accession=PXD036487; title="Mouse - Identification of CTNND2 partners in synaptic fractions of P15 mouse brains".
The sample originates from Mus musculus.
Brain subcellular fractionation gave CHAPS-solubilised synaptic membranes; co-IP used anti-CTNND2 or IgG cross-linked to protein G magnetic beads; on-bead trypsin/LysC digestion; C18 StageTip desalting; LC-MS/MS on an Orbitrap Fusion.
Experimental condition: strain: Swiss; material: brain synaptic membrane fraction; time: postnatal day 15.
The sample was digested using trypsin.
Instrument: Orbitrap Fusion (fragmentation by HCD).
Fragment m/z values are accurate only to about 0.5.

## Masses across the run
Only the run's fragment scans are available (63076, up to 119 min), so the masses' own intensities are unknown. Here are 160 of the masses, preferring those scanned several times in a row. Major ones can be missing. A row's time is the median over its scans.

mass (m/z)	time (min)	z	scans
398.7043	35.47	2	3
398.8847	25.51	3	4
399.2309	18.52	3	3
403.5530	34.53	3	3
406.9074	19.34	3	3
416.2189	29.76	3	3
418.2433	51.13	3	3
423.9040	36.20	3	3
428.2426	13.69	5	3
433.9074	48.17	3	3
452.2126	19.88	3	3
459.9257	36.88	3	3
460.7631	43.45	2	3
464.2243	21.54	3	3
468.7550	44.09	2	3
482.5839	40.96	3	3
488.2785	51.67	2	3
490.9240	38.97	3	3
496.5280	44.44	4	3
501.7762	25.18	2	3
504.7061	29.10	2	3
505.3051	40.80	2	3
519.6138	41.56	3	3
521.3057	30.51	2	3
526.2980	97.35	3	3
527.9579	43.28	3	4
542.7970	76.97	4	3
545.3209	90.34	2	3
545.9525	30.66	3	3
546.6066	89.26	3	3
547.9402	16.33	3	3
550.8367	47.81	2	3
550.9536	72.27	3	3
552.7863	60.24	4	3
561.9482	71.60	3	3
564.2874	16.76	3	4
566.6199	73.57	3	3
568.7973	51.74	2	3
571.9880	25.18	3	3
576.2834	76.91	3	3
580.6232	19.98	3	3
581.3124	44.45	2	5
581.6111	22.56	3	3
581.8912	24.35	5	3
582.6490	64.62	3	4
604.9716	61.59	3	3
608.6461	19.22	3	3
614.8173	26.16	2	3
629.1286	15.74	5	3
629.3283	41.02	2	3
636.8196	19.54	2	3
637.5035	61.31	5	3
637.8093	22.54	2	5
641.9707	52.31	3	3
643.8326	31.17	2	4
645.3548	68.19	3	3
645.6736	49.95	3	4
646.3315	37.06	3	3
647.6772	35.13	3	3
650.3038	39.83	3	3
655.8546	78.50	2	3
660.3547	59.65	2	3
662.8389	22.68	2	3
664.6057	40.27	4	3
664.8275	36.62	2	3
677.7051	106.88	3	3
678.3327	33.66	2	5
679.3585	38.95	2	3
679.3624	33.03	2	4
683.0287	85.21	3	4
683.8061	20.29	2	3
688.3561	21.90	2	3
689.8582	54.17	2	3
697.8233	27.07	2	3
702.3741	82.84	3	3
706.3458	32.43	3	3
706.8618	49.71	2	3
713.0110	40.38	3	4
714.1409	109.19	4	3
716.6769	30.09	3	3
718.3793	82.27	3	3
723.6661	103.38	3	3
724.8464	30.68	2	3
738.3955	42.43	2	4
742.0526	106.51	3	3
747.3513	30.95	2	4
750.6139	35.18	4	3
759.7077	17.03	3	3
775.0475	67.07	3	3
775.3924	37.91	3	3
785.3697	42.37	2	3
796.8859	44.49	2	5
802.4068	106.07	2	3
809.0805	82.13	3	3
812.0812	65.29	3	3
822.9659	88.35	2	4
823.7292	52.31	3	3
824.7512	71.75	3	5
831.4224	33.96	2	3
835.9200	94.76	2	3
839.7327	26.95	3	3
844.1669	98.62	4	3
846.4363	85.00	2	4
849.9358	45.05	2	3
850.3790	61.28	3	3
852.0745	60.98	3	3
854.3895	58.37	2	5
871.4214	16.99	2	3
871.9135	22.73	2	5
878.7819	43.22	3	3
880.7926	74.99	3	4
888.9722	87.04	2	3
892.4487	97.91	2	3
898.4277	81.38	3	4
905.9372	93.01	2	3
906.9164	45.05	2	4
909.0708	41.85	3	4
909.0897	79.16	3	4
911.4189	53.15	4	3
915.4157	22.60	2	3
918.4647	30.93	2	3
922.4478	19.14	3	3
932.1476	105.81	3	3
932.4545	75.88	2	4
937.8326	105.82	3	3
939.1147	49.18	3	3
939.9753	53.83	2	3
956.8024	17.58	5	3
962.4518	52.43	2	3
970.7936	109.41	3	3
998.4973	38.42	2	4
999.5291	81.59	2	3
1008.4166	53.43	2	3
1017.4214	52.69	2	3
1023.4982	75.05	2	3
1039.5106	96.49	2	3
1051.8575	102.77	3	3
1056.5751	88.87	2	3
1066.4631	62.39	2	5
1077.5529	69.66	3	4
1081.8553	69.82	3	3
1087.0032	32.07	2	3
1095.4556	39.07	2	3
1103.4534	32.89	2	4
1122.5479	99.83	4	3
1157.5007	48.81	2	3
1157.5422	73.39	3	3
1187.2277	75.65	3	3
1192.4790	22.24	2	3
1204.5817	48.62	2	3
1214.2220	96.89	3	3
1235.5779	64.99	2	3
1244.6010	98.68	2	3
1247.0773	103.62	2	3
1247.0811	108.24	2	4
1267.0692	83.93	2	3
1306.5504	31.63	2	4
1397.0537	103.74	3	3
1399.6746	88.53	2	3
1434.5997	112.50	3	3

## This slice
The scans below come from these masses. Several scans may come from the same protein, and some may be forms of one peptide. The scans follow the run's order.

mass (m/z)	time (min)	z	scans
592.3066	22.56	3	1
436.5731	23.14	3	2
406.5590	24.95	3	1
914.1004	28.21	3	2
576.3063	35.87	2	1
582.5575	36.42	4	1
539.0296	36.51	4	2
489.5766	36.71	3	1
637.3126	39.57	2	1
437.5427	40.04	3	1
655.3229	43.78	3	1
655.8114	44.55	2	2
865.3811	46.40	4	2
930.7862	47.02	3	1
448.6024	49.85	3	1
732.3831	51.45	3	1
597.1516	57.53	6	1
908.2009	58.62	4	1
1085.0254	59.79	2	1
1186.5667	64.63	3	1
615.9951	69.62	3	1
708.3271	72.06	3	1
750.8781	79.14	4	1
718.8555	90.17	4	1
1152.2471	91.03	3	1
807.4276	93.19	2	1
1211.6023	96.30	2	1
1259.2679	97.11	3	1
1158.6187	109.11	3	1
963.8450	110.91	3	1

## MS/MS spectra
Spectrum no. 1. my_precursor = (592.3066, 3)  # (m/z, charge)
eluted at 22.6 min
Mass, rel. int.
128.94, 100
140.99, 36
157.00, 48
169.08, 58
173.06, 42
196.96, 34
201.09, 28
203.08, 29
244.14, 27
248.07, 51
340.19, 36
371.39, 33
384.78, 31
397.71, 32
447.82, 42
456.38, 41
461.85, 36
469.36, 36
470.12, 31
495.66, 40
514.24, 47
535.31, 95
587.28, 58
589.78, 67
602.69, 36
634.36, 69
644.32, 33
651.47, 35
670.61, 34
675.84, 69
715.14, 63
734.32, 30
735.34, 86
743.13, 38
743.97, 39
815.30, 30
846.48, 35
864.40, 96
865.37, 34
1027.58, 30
First choice: APSKETTPVETVSAETK
ID confidence: near certain, 99%
Fragment matches:
248.07  y2
535.31  y5
634.36  y6
735.34  y7
864.40  y8
169.08  b2
715.14  b7
456.38  b9(2+)
815.30  b16(2+)
140.99  a2
865.37  y8 iso1

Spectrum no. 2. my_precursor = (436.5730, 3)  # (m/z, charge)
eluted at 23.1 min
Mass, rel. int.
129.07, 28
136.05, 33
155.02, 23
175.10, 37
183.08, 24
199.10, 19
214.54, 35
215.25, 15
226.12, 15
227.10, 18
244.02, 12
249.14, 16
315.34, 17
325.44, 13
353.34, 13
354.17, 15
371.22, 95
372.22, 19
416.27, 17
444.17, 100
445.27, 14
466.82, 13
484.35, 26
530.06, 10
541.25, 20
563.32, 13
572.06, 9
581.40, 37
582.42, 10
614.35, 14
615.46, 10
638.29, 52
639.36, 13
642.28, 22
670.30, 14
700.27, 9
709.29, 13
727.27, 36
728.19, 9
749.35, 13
First choice: RTGEPEGPLPVR
ID confidence: near certain, 99%
Fragment matches:
175.10  y1
371.22  y3
484.35  y4
581.40  y5
638.29  y6
444.17  b4
541.25  b5
670.30  b6
727.27  b7
354.17  y3-17
563.32  y5-18
709.29  b7-18
129.07  a1
372.22  y3 iso1
445.27  b4 iso1
582.42  y5 iso1
639.36  y6 iso1
728.19  b7 iso1

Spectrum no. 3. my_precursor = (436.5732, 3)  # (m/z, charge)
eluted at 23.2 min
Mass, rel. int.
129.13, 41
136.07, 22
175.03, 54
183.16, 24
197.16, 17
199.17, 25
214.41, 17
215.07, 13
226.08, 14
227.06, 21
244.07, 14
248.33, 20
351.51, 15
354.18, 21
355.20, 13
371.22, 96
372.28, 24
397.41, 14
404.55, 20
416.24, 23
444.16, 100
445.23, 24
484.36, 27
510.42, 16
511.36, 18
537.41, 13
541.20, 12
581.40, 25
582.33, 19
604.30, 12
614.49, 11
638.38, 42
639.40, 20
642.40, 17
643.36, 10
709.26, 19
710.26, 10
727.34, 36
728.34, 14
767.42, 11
The same precursor as scan 2 and at about the same time. The peaks in common include scan 2's b4, b5, b7, y1, y3, y4, y5 and y6.
First choice: RTGEPEGPLPVR
ID confidence: near certain, 99%
Fragment matches:
175.03  y1
371.22  y3
484.36  y4
581.40  y5
638.38  y6
767.42  y7
444.16  b4
541.20  b5
727.34  b7
354.18  y3-17
129.13  a1
416.24  a4
372.28  y3 iso1
445.23  b4 iso1
639.40  y6 iso1
728.34  b7 iso1

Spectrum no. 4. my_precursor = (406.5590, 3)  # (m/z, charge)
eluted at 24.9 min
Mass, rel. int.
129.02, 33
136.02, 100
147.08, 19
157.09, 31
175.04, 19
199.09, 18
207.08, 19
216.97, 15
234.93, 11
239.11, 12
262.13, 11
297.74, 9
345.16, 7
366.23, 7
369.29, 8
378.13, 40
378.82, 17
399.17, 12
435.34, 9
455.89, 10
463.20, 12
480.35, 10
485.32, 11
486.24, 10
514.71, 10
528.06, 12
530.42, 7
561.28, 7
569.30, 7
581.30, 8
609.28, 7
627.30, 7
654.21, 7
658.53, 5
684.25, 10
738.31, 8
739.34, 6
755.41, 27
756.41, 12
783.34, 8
First choice: YALDPNRQIK
ID confidence: near certain, 99%
Fragment matches:
147.08  y1
658.53  y5
755.41  y6
378.13  y6(2+)
528.06  y9(2+)
234.93  b2
463.20  b4
129.02  y1-18
207.08  a2
136.02  Imm-Y
756.41  y6 iso1

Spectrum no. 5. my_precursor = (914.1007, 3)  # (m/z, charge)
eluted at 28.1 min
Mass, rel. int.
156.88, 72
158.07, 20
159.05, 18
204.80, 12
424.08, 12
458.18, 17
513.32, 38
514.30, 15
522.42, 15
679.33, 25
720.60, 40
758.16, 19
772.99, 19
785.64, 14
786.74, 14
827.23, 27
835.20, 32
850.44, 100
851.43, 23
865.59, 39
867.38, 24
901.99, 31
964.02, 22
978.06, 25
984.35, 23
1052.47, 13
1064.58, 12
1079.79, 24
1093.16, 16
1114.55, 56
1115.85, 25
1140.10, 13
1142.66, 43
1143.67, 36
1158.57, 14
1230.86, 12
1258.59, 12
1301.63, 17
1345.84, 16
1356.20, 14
First choice: ARLGDASDTEAVDGERGTAANPEPANR
ID confidence: very likely, 90%
Fragment matches:
720.60  y14(2+)
827.23  y16(2+)
978.06  y19(2+)
1114.55  y22(2+)
513.32  b5
1301.63  b13
1142.66  b23(2+)
1158.57  a12
514.30  b5 iso1

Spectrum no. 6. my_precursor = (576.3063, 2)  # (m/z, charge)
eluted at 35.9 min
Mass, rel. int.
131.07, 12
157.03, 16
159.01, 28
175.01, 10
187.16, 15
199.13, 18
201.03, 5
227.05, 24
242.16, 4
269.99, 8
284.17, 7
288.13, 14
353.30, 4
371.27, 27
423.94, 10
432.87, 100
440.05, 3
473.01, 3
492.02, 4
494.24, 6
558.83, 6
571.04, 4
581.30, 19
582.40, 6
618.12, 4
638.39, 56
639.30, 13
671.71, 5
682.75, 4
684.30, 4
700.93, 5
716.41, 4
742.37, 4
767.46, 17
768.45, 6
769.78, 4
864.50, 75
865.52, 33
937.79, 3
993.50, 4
Against scan 2, this peptide measures about 156.10 Da lighter. The peaks in common include scan 2's y1, y3, y5 and y6. Shifted by that mass: that scan's b4 to 288.13 (b3 here).
First choice: TGEPEGPLPVR
ID confidence: near certain, 99%
Fragment matches:
175.01  y1
371.27  y3
581.30  y5
638.39  y6
767.46  y7
864.50  y8
432.87  y8(2+)
993.50  y9
159.01  b2
288.13  b3
157.03  y1-18
353.30  y3-18
423.94  y8-18(2+)
269.99  b3-18
131.07  a2
582.40  y5 iso1
639.30  y6 iso1
768.45  y7 iso1
865.52  y8 iso1

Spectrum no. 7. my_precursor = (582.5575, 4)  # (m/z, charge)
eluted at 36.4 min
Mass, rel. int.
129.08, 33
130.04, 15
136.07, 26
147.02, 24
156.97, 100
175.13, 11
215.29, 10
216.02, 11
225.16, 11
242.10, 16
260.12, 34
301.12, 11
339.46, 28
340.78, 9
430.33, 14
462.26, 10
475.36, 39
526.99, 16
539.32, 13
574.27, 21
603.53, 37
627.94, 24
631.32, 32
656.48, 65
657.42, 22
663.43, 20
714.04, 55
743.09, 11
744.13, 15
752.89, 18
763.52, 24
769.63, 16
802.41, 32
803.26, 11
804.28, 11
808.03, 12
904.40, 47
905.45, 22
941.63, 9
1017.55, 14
First choice: KSFVGPGEVDGPGRVVQTSPSAR
ID confidence: very likely, 90%
Fragment matches:
175.13  y1
430.33  y4
627.94  y12(2+)
656.48  y13(2+)
714.04  y14(2+)
763.52  y15(2+)
216.02  b2
462.26  b4
260.12  b5(2+)
802.41  b8
156.97  y1-18
803.26  b8 iso1

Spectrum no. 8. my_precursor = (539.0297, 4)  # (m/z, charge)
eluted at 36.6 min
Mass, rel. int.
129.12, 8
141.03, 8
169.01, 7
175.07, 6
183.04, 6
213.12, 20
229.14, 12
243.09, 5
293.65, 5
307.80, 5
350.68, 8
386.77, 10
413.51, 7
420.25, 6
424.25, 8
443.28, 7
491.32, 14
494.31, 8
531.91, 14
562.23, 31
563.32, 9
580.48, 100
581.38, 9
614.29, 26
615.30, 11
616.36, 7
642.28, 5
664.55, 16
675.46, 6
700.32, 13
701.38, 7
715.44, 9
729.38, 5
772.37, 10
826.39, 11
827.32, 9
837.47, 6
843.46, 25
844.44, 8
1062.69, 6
First choice: SGRSPEPDPAPPKETLTFAR
ID confidence: very likely, 90%
Fragment matches:
175.07  y1
494.31  y4
837.47  y7
1062.69  y9
531.91  y9(2+)
580.48  y10(2+)
664.55  y12(2+)
443.28  y12(3+)
243.09  b5(2+)
614.29  b6
307.80  b6(2+)
826.39  b8
229.14  y2-17
615.30  b6 iso1

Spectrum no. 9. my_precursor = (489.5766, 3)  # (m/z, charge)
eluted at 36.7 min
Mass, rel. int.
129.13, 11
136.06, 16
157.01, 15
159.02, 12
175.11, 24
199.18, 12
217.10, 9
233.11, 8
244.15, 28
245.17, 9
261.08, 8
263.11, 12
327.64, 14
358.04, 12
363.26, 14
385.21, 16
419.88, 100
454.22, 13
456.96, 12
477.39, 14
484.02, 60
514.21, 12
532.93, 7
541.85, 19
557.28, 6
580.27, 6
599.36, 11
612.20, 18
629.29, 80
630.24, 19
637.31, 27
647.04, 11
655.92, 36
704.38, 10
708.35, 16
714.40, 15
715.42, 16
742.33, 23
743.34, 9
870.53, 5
First choice: RLDEDLAGYCRR
ID confidence: near certain, 99%
Fragment matches:
175.11  y1
327.64  y5(2+)
419.88  y7(2+)
477.39  y8(2+)
541.85  y9(2+)
599.36  y10(2+)
655.92  y11(2+)
385.21  b3
514.21  b4
629.29  b5
742.33  b6
870.53  b8
580.27  y4-17
637.31  y5-17
708.35  y6-17
532.93  y9-18(2+)
612.20  b5-17
129.13  a1
647.04  b11(2+) or y11-18(2+)
136.06  Imm-Y
630.24  b5 iso1
743.34  b6 iso1

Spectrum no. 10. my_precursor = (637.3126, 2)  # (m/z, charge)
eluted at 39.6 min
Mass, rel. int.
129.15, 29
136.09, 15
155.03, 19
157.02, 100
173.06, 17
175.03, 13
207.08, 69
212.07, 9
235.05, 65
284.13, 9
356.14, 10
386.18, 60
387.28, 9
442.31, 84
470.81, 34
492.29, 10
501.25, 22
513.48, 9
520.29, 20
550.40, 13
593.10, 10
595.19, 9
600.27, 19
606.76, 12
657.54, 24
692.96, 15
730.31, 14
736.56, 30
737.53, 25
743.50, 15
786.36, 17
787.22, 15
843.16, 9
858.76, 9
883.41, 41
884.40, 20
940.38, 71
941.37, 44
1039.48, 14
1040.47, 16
First choice: SFVGPGEVDGPGR
ID confidence: near certain, 99%
Fragment matches:
175.03  y1
386.18  y4
501.25  y5
600.27  y6
786.36  y8
883.41  y9
442.31  y9(2+)
940.38  y10
470.81  y10(2+)
1039.48  y11
520.29  y11(2+)
235.05  b2
157.02  y1-18
356.14  y7-18(2+)
207.08  a2
387.28  y4 iso1
884.40  y9 iso1
941.37  y10 iso1

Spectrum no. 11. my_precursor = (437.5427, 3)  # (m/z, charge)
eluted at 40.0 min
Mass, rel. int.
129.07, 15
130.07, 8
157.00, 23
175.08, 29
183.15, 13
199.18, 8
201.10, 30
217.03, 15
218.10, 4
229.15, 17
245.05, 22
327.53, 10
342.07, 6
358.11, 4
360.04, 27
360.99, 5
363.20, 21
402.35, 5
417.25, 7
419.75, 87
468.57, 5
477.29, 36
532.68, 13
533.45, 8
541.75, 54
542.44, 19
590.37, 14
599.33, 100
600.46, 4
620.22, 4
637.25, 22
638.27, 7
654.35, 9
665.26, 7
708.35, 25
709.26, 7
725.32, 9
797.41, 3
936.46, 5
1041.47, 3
Compared with scan 9, this peptide measures about 156.10 Da lighter. Recurring here: that scan's y1, y5(2+), y7(2+), y8(2+), y9(2+) and y10(2+). Moved by the same mass: that scan's b3 to 229.15 (b2 here), b4 to 358.11 (b3 here).
First choice: LDEDLAGYCRR
ID confidence: near certain, 99%
Fragment matches:
175.08  y1
654.35  y5
327.53  y5(2+)
725.32  y6
363.20  y6(2+)
419.75  y7(2+)
477.29  y8(2+)
541.75  y9(2+)
599.33  y10(2+)
229.15  b2
358.11  b3
417.25  y3-17
637.25  y5-17
708.35  y6-17
936.46  y8-17
532.68  y9-18(2+)
590.37  y10-18(2+)
201.10  a2
638.27  y5-17 iso1
709.26  y6-17 iso1

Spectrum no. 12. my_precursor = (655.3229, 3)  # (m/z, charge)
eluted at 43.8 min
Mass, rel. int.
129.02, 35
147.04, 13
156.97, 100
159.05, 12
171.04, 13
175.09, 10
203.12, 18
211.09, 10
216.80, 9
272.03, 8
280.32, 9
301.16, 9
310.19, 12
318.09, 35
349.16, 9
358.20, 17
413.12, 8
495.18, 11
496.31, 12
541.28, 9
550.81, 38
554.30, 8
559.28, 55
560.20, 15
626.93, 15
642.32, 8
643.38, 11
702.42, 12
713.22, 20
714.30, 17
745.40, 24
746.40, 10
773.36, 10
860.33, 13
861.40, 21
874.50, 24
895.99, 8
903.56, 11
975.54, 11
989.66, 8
First choice: LKEDSEAESTESVPLVCK
ID confidence: near certain, 99%
Fragment matches:
147.04  y1
349.16  y3
175.09  y3(2+)
559.28  y5
280.32  y5(2+)
745.40  y7
874.50  y8
975.54  y9
702.42  b6
773.36  b7
495.18  b9(2+)
129.02  y1-18
541.28  y5-18
560.20  y5 iso1
746.40  y7 iso1

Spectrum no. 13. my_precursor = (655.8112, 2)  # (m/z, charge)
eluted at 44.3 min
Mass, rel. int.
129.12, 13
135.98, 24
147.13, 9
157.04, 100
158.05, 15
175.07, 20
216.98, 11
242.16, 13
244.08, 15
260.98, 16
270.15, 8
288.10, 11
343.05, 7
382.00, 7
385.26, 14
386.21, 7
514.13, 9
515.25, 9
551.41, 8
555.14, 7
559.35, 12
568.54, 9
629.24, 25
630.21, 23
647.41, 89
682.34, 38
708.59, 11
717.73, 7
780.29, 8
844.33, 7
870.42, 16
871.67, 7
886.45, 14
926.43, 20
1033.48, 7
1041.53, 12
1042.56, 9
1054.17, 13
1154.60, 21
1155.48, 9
Relative to scan 9, this peptide measures about 156.10 Da lighter. Recurring here: that scan's b3, b4, b5, b8 and y1.
First choice: RLDEDLAGYCR
ID confidence: near certain, 99%
Fragment matches:
175.07  y1
682.34  y6
926.43  y8
1041.53  y9
1154.60  y10
270.15  b2
385.26  b3
514.13  b4
629.24  b5
870.42  b8
1033.48  b9
157.04  y1-18
780.29  y7-17
129.12  a1
242.16  a2
135.98  Imm-Y
1042.56  y9 iso1
1155.48  y10 iso1

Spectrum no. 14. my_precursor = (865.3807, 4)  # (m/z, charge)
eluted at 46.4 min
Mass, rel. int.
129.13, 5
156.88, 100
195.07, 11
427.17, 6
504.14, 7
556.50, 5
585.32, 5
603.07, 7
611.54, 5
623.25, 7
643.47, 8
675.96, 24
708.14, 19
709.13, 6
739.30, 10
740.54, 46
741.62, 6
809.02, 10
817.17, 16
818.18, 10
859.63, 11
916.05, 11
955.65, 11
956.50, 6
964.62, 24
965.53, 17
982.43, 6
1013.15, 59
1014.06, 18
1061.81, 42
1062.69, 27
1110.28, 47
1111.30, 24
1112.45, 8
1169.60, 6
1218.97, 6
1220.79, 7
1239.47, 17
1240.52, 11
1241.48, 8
First choice: GHPNYGLNEEQPPPPPYSDQ(deam)ACGEEQPVRHD
ID confidence: long shot, 30%
Also possible: GHPNYGLNEEQPPPPPYSDQACGEEQPVRHD isolated at M+1 [long shot, 25%]
Fragment matches for the first candidate:
427.17  y3
623.25  y5
1169.60  y10
585.32  y10(2+)
1240.52  y11
1013.15  y18(2+)
675.96  y18(3+)
1061.81  y19(2+)
740.54  y20(3+)
195.07  b2
739.30  b7
982.43  b9
556.50  b10(2+)
1239.47  b11
1110.28  b20(2+) or y20(2+)
1241.48  y11 iso1

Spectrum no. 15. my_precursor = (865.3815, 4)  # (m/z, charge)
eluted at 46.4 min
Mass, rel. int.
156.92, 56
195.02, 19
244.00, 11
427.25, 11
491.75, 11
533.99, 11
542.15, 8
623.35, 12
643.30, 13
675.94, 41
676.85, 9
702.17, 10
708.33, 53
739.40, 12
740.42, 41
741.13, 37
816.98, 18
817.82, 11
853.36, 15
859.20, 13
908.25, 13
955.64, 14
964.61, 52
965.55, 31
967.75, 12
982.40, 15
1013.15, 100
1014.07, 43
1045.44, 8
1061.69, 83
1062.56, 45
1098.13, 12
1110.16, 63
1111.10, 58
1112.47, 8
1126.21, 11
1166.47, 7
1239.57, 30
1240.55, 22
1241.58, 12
First choice: GHPNYGLNEEQPPPPPYSDQACGEEQPVRHD isolated at M+1
ID confidence: very likely, 85%
Fragment matches:
623.35  y5
533.99  y9(2+)
1240.55  y11
964.61  y17(2+)
643.30  y17(3+)
1013.15  y18(2+)
675.94  y18(3+)
1061.69  y19(2+)
1110.16  y20(2+)
740.42  y20(3+)
195.02  b2
739.40  b7
853.36  b8
982.40  b9
491.75  b9(2+)
1239.57  b11
1045.44  b19(2+)
955.64  y17-18(2+)
427.25  y3 or b8(2+)
1241.58  y11 iso1

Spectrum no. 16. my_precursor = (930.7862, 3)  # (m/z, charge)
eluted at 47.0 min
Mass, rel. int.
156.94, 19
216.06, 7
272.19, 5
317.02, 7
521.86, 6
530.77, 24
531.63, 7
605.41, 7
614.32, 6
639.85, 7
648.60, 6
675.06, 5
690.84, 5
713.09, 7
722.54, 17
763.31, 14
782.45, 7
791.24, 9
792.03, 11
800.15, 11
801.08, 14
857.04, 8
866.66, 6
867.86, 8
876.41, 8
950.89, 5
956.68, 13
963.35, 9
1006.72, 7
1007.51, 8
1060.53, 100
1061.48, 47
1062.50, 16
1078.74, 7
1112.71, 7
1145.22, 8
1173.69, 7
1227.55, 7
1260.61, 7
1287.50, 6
First choice: SQTPNRQGTGSLSESSIPSISDTSTPR
ID confidence: very likely, 90%
Fragment matches:
272.19  y2
763.31  y7
876.41  y8
963.35  y9
1060.53  y10
530.77  y10(2+)
1173.69  y11
1260.61  y12
782.45  y15(2+)
216.06  b2
317.02  b3
1227.55  b12
614.32  b12(2+)
722.54  b14(2+)
857.04  b17-18(2+)
1061.48  y10 iso1

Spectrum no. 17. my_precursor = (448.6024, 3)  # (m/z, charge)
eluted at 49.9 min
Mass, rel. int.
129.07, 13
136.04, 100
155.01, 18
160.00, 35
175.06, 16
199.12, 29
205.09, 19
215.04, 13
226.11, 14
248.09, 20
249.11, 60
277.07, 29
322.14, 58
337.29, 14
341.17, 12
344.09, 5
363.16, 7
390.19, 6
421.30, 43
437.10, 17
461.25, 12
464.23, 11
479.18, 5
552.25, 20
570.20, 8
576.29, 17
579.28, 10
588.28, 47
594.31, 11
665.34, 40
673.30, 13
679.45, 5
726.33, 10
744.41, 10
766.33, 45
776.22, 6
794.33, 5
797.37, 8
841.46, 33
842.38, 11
First choice: LYIIPGVPKDTK
ID confidence: near certain, 99%
Fragment matches:
248.09  y2
363.16  y3
588.28  y5
344.09  y6(2+)
744.41  y7
841.46  y8
421.30  y8(2+)
277.07  b2
390.19  b3
129.07  y1-18
570.20  y5-18
249.11  a2 or y7(3+)
136.04  Imm-Y
842.38  y8 iso1

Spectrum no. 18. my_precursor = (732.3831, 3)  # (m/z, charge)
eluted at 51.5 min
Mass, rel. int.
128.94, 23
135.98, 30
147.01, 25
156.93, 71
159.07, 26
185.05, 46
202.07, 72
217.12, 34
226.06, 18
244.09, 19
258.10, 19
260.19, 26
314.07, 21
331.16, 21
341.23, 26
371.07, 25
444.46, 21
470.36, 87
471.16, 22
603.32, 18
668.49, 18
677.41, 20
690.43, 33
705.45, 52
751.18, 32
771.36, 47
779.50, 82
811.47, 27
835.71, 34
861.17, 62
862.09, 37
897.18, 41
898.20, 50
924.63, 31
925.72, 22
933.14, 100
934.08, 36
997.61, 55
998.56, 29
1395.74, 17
First choice: SNEGSYGFGLEDKNKVPIIK
ID confidence: near certain, 99%
Fragment matches:
147.01  y1
260.19  y2
470.36  y4
811.47  y7
677.41  y12(2+)
751.18  y13(2+)
779.50  y14(2+)
861.17  y15(2+)
603.32  y16(3+)
933.14  y17(2+)
997.61  y18(2+)
202.07  b2
331.16  b3
668.49  y12-18(2+)
314.07  b3-17
371.07  b4-17
135.98  Imm-Y
471.16  y4 iso1

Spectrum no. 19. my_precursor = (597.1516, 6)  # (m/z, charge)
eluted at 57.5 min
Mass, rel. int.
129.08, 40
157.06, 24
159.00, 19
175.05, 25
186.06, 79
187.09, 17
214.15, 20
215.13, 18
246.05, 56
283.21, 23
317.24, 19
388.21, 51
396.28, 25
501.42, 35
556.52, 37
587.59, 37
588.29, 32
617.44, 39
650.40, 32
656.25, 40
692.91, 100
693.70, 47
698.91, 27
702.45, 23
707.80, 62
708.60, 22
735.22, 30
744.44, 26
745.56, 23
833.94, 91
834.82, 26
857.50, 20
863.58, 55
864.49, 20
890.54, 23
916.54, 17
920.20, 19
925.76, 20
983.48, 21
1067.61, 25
First choice: QESFTKEPTSGPPAPGKLPHISSHPLLQDLAAAR
ID confidence: very likely, 90%
Fragment matches:
175.05  y1
246.05  y2
317.24  y3
159.00  y3(2+)
388.21  y4
501.42  y5
744.44  y7
857.50  y8
1067.61  y10
863.58  y16(2+)
920.20  y17(2+)
707.80  y20(3+)
157.06  y1-18

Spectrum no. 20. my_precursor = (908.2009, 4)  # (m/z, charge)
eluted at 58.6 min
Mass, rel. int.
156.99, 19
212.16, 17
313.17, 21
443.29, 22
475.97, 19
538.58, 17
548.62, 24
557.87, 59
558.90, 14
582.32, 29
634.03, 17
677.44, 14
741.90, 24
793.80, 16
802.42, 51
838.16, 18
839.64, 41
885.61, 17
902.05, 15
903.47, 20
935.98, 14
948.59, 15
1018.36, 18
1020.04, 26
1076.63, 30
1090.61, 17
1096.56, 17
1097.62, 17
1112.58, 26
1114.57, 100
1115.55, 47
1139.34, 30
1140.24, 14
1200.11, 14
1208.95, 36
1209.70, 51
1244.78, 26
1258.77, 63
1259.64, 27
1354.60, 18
First choice: EIHDVAGDGDSLGSPGPTRSPSLGNVPNTPASTISAR
ID confidence: very likely, 90%
Fragment matches:
802.42  y8
903.47  y9
1114.57  y11
557.87  y11(2+)
1090.61  y22(2+)
1139.34  y23(2+)
548.62  b11(2+)
634.03  b13(2+)
677.44  b14(2+)
1208.95  b25(2+)
1258.77  b26(2+)
839.64  b26(3+)
156.99  y1-18
1097.62  y11-17
1200.11  b25-18(2+)
1096.56  b11 or y11-18
1115.55  y11 iso1

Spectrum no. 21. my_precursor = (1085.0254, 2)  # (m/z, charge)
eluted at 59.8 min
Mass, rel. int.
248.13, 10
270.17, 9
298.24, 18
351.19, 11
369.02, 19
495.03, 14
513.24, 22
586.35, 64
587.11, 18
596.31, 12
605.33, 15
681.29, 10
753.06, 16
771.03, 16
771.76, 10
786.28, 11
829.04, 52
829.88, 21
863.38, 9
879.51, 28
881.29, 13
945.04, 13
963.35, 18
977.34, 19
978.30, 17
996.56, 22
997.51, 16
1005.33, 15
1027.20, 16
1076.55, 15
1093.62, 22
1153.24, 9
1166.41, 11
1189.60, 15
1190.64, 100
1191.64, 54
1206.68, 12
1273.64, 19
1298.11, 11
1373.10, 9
First choice: GASPVTPSTT(ph)PPPPTDPQLTK
ID confidence: toss-up, 60%
Also possible: GASPVTPS(ph)TTPPPPTDPQLTK [long shot, 20%]; GASPVTPST(ph)TPPPPTDPQLTK [long shot, 5%]
Same sequence; the site is what is uncertain.
Fragment matches for the first candidate:
248.13  y2
586.35  y5
996.56  y9
1093.62  y10
1190.64  y11
596.31  y11(2+)
829.04  y15(2+)
879.51  y16(2+)
513.24  b6
1273.64  y12-98
997.51  y9 iso1
1191.64  y11 iso1

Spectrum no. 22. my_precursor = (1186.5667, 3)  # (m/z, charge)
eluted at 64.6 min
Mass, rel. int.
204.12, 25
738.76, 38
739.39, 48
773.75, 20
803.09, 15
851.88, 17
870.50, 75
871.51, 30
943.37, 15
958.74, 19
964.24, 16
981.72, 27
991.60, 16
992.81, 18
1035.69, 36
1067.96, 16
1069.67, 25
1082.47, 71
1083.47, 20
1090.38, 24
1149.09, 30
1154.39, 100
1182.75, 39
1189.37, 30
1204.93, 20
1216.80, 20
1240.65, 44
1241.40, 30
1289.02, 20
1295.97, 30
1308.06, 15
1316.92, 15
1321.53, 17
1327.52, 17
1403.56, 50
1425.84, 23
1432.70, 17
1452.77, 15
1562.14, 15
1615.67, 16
First choice: NGPSPTTPQTPGPQKES(ph)PLSPPTVPDPGGATPGSAR
ID confidence: toss-up, 50%
Also possible: NGPSPTTPQTPGPQKESPLS(ph)PPTVPDPGGATPGSAR [long shot, 35%]
Same sequence; the site is what is uncertain.
Fragment matches for the first candidate:
870.50  y10
1082.47  y12
1035.69  y21(2+)
1240.65  y25(2+)
1289.02  y26(2+)
981.72  b10
1090.38  b21(2+)
1189.37  b23(2+)
992.81  b20-98(2+)
1295.97  b26-98(2+)
773.75  y9 or y17-18(2+)
1403.56  y29-98(2+) or y28(2+)
1154.39  p-98(3+)
871.51  y10 iso1
1083.47  y12 iso1

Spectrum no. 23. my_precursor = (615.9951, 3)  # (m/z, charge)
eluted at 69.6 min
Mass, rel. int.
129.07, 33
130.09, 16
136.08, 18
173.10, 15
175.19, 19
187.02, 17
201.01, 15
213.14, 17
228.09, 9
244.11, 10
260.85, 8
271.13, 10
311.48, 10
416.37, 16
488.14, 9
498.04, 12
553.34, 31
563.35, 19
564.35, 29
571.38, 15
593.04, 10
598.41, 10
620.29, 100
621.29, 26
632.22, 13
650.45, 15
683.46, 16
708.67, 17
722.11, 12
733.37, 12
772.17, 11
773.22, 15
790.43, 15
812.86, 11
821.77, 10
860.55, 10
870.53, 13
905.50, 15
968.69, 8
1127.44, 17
First choice: ETVKIPDSADGLGFQIR
ID confidence: near certain, 99%
Fragment matches:
175.19  y1
416.37  y3
563.35  y4
620.29  y5
733.37  y6
790.43  y7
905.50  y8
571.38  b5
870.53  b8
271.13  y2-17
213.14  b2-18
553.34  b5-18
650.45  b6-18
621.29  y5 iso1

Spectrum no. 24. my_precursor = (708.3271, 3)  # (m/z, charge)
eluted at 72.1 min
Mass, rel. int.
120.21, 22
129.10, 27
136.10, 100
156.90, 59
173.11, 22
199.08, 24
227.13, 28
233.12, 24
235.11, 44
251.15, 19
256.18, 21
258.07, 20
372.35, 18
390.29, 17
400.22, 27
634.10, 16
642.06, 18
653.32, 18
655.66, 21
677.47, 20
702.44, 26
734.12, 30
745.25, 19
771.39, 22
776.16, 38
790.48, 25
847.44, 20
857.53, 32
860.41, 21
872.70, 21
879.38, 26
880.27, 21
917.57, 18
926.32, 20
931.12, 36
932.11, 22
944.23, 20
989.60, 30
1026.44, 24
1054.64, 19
First choice: VYFYMDSYHFEQLPQR
ID confidence: near certain, 99%
Fragment matches:
400.22  y3
917.57  y7
1054.64  y8
653.32  y10(2+)
776.16  y12(2+)
857.53  y13(2+)
931.12  y14(2+)
677.47  b10(2+)
235.11  a2
702.44  p-18(3+)
120.21  Imm-F
136.10  Imm-Y

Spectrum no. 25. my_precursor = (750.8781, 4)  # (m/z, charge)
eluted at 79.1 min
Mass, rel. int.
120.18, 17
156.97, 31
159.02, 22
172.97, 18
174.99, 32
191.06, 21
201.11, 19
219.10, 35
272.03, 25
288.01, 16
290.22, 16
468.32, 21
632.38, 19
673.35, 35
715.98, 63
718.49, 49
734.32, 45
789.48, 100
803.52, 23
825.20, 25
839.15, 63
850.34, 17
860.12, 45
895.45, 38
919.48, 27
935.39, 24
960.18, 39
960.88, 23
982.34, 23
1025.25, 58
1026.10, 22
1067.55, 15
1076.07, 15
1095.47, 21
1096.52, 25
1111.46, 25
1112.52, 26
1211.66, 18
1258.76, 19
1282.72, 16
First choice: RDPQELLHNQQAFVIEFFDGDTPRK
ID confidence: very likely, 90%
Fragment matches:
673.35  y6
935.39  y8
468.32  y8(2+)
1211.66  y10
272.03  b2
715.98  b12(2+)
789.48  b13(2+)
839.15  b14(2+)
895.45  b15(2+)
960.18  b16(2+)
120.18  Imm-F

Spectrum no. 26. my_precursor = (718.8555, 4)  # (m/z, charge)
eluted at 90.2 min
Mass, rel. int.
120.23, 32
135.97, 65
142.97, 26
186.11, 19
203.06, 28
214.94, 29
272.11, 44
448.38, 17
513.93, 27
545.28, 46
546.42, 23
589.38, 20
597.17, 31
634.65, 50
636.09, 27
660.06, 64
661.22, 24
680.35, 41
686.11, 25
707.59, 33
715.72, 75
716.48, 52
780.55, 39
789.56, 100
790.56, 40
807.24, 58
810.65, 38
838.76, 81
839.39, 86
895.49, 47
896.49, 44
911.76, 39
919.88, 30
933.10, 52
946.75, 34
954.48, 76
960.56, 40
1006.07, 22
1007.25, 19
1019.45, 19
Relative to scan 25, the neutral mass is about 128.09 Da lighter. The peaks in common include scan 25's b12(2+), b13(2+), b14(2+) and b15(2+). Moved by the same mass: that scan's y6 to 545.28 (y5 here), y8 to 807.24 (y7 here).
First choice: RDPQELLHNQQAFVIEFFDGDTPR
ID confidence: very likely, 90%
Fragment matches:
545.28  y5
660.06  y6
807.24  y7
954.48  y8
680.35  b11(2+)
715.72  b12(2+)
789.56  b13(2+)
839.39  b14(2+)
895.49  b15(2+)
272.11  y2 or b2
120.23  Imm-F
661.22  y6 iso1

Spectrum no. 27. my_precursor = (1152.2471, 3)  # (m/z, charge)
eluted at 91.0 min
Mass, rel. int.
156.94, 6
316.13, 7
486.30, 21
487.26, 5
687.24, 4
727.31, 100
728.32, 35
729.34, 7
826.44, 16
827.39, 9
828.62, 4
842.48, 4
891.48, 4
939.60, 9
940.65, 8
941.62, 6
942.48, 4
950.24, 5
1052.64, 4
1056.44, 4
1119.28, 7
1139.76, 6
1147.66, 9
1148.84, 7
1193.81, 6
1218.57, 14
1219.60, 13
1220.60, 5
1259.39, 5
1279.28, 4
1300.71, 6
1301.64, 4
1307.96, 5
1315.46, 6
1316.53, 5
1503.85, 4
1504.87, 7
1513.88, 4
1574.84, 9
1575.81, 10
First choice: MALLQEFASRAPGMAPQMEQQSLLVPGSPGGQK
ID confidence: very likely, 90%
Fragment matches:
486.30  y5
727.31  y8
826.44  y9
939.60  y10
1052.64  y11
1139.76  y12
1119.28  y22(2+)
1513.88  y29(2+)
316.13  b3
1147.66  b10
1218.57  b11
1503.85  b14
1574.84  b15
1504.87  y29-18(2+)
891.48  b17-18(2+)
487.26  y5 iso1
728.32  y8 iso1
827.39  y9 iso1
1148.84  b10 iso1
1219.60  b11 iso1
1575.81  b15 iso1

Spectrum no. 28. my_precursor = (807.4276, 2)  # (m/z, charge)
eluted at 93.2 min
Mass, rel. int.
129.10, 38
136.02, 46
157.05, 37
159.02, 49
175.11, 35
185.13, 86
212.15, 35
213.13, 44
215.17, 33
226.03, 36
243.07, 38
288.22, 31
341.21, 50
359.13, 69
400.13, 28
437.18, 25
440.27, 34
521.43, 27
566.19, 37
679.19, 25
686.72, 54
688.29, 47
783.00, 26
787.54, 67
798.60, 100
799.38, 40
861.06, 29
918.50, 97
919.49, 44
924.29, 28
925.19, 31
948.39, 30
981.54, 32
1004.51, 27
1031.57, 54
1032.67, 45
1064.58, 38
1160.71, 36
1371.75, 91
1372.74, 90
First choice: QNPNELMVTWILR
ID confidence: near certain, 99%
Fragment matches:
175.11  y1
288.22  y2
688.29  y5
787.54  y6
918.50  y7
1031.57  y8
1160.71  y9
1371.75  y11
243.07  b2
157.05  y1-18
226.03  b2-17
437.18  b4-17
566.19  b5-17
679.19  b6-17
215.17  a2
798.60  p-18(2+)
159.02  Imm-W
919.49  y7 iso1
1032.67  y8 iso1
1372.74  y11 iso1

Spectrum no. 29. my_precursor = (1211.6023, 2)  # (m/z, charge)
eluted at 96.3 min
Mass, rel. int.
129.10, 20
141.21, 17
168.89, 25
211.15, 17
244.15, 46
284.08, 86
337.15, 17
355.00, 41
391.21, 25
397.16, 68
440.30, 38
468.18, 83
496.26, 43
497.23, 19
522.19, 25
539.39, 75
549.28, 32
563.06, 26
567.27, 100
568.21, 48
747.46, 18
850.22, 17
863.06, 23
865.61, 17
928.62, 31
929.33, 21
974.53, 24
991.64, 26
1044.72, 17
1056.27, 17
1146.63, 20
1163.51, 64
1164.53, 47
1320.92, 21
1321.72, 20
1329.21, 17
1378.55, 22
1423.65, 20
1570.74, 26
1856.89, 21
First choice: APGELVPTSFFIGDQNGEATFPK
ID confidence: near certain, 99%
Fragment matches:
244.15  y2
391.21  y3
991.64  y9
1163.51  y11
1423.65  y13
1570.74  y14
928.62  y17(2+)
168.89  b2
355.00  b4
468.18  b5
567.27  b6
1146.63  b11
129.10  y1-18
337.15  b4-18
549.28  b6-18
747.46  b8-18
141.21  a2
440.30  a5
568.21  b6 iso1
1164.53  y11 iso1

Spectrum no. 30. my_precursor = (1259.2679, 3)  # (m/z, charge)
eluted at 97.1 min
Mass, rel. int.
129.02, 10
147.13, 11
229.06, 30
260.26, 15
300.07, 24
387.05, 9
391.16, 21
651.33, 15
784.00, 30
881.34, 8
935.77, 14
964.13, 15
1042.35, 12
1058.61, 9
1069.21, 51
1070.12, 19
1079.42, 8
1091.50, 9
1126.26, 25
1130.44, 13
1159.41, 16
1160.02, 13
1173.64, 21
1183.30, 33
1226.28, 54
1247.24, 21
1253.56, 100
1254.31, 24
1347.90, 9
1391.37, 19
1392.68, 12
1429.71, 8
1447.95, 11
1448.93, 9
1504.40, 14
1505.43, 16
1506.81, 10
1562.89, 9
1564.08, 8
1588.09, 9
First choice: NNASTDYDLSDKSINPLGGFVHYGEVTNDFIMLK isolated at M+1
ID confidence: very likely, 85%
Fragment matches:
147.13  y1
260.26  y2
391.16  y3
651.33  y5
1429.71  y12
784.00  y13(2+)
964.13  y17(2+)
1069.21  y19(2+)
1126.26  y20(2+)
1226.28  y22(2+)
1391.37  y25(2+)
1130.44  y30(3+)
1159.41  y31(3+)
229.06  b2
300.07  b3
387.05  b4
881.34  b8
1562.89  b29(2+)
1042.35  b29(3+)
129.02  y1-18
1173.64  b22(2+) or y21-18(2+)
1347.90  y24(2+) or b25(2+)
1447.95  y26(2+) or b27(2+)
1505.43  y27(2+) or b28(2+)

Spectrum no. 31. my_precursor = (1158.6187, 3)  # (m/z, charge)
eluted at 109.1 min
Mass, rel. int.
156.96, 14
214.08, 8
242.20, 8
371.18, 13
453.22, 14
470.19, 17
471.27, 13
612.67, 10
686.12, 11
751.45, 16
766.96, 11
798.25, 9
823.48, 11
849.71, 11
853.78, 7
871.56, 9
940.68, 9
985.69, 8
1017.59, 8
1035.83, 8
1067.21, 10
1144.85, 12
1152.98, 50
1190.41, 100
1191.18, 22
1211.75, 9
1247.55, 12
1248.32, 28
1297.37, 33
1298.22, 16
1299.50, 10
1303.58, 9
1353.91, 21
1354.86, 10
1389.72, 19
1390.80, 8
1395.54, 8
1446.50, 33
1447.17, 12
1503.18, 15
First choice: QLEVINAIVDPSLNLDLLMGNRAPSGSGQPGLGK
ID confidence: very likely, 90%
Fragment matches:
1211.75  y13
1190.41  y24(2+)
1247.55  y25(2+)
1297.37  y26(2+)
1353.91  y27(2+)
1389.72  y28(2+)
1446.50  y29(2+)
1503.18  y30(2+)
242.20  b2
371.18  b3
470.19  b4
751.45  b7-17
214.08  a2
453.22  b4-17 or y5-18
1152.98  p-18(3+)

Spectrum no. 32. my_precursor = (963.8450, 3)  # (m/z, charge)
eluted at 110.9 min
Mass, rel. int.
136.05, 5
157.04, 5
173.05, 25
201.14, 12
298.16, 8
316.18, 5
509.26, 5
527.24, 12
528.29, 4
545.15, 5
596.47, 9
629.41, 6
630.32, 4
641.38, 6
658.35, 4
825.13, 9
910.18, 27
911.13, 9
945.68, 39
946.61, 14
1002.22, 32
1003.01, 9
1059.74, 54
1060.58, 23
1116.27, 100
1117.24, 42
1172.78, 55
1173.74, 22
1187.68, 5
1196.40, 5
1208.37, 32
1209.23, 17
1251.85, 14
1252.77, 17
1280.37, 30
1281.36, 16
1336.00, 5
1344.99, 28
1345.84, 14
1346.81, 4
First choice: SIEGSAILDIAGLAAVTDNRYEPLMLR isolated at M+1
ID confidence: very likely, 90%
Fragment matches:
629.41  y5
596.47  y9(2+)
825.13  y14(2+)
910.18  y16(2+)
945.68  y17(2+)
1002.22  y18(2+)
1059.74  y19(2+)
1116.27  y20(2+)
1172.78  y21(2+)
1208.37  y22(2+)
1251.85  y23(2+)
1280.37  y24(2+)
1344.99  y25(2+)
201.14  b2
545.15  b6
658.35  b7
157.04  y1-18
527.24  b6-18
173.05  a2
136.05  Imm-Y
528.29  b6-18 iso1

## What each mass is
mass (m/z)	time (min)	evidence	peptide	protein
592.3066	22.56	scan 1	APSKETTPVETVSAETK	Cep170b
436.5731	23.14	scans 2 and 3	RTGEPEGPLPVR	Cep170b
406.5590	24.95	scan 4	YALDPNRQIK	Insyn2a
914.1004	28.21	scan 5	ARLGDASDTEAVDGERGTAANPEPANR	Cep170b
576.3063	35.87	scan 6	TGEPEGPLPVR	Cep170b
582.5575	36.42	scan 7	KSFVGPGEVDGPGRVVQTSPSAR	Cep170b
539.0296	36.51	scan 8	SGRSPEPDPAPPKETLTFAR	Cep170b
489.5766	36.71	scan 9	RLDEDLAGYCRR	Cnp
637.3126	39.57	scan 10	SFVGPGEVDGPGR	Cep170b
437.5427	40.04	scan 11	LDEDLAGYCRR	Cnp
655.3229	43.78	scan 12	LKEDSEAESTESVPLVCK	Gpr158
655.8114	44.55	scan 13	RLDEDLAGYCR	Cnp
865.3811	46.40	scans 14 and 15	GHPNYGLNEEQPPPPPYSDQACGEEQPVRHD isolated at M+1	RIKEN cDNA 2410002F23 gene (Q3TE80)
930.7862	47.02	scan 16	SQTPNRQGTGSLSESSIPSISDTSTPR	Cacna1e
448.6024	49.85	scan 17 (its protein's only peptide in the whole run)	LYIIPGVPKDTK	Dcp2 (rests on one peptide)
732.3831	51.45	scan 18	SNEGSYGFGLEDKNKVPIIK	Prex2
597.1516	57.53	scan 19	QESFTKEPTSGPPAPGKLPHISSHPLLQDLAAAR	Cep170b
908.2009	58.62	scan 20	EIHDVAGDGDSLGSPGPTRSPSLGNVPNTPASTISAR	Cep170b
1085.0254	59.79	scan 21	GASPVTPSTT(ph)PPPPTDPQLTK (site uncertain)	Cep170b
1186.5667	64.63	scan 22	NGPSPTTPQTPGPQKES(ph)PLSPPTVPDPGGATPGSAR (only a guess)	Cep170b, if the peptide is right
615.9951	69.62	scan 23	ETVKIPDSADGLGFQIR	Prex2
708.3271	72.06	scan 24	VYFYMDSYHFEQLPQR	Prex2
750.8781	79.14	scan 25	RDPQELLHNQQAFVIEFFDGDTPRK	Cep170b
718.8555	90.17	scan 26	RDPQELLHNQQAFVIEFFDGDTPR	Cep170b
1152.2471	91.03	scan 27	MALLQEFASRAPGMAPQMEQQSLLVPGSPGGQK	Cep170b
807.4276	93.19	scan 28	QNPNELMVTWILR	RIKEN cDNA 2410002F23 gene (Q3TE80)
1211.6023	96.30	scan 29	APGELVPTSFFIGDQNGEATFPK	Cep170b
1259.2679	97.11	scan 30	NNASTDYDLSDKSINPLGGFVHYGEVTNDFIMLK isolated at M+1	Rpl3
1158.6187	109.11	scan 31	QLEVINAIVDPSLNLDLLMGNRAPSGSGQPGLGK	Cep170b
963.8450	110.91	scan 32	SIEGSAILDIAGLAAVTDNRYEPLMLR isolated at M+1	-

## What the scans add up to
- Scans 1, 2, 3, 5, 6, 7, 8, 10, 19, 20, 21, 25, 26, 27, 29 and 31: 15 peptides of Centrosomal protein of 170 kDa protein B (Cep170b, Q80U49). These scans cover residues 297-313, 392-416, 532-552, 626-658, 683-694, 778-823, 840-893, 1116-1142, 1328-1364 and 1490-1523 of its 1574 residues. Scan 22 may belong here too.
- Scans 9, 11 and 13: 3 peptides of 2',3'-cyclic-nucleotide 3'-phosphodiesterase (Cnp, P16330). These scans cover residues 102-113 of its 420 residues.
- Scans 15 and 28: 2 peptides of RIKEN cDNA 2410002F23 gene (2410002F23Rik, Q3TE80). These scans cover residues 32-44 and 254-284 of its 284 residues. Scan 14 may belong here too.
- Scans 18, 23 and 24: 3 peptides of Phosphatidylinositol 3,4,5-trisphosphate-dependent Rac exchanger 2 protein (Prex2, Q3LAC4). These scans cover residues 590-609, 668-684 and 1371-1386 of its 1598 residues.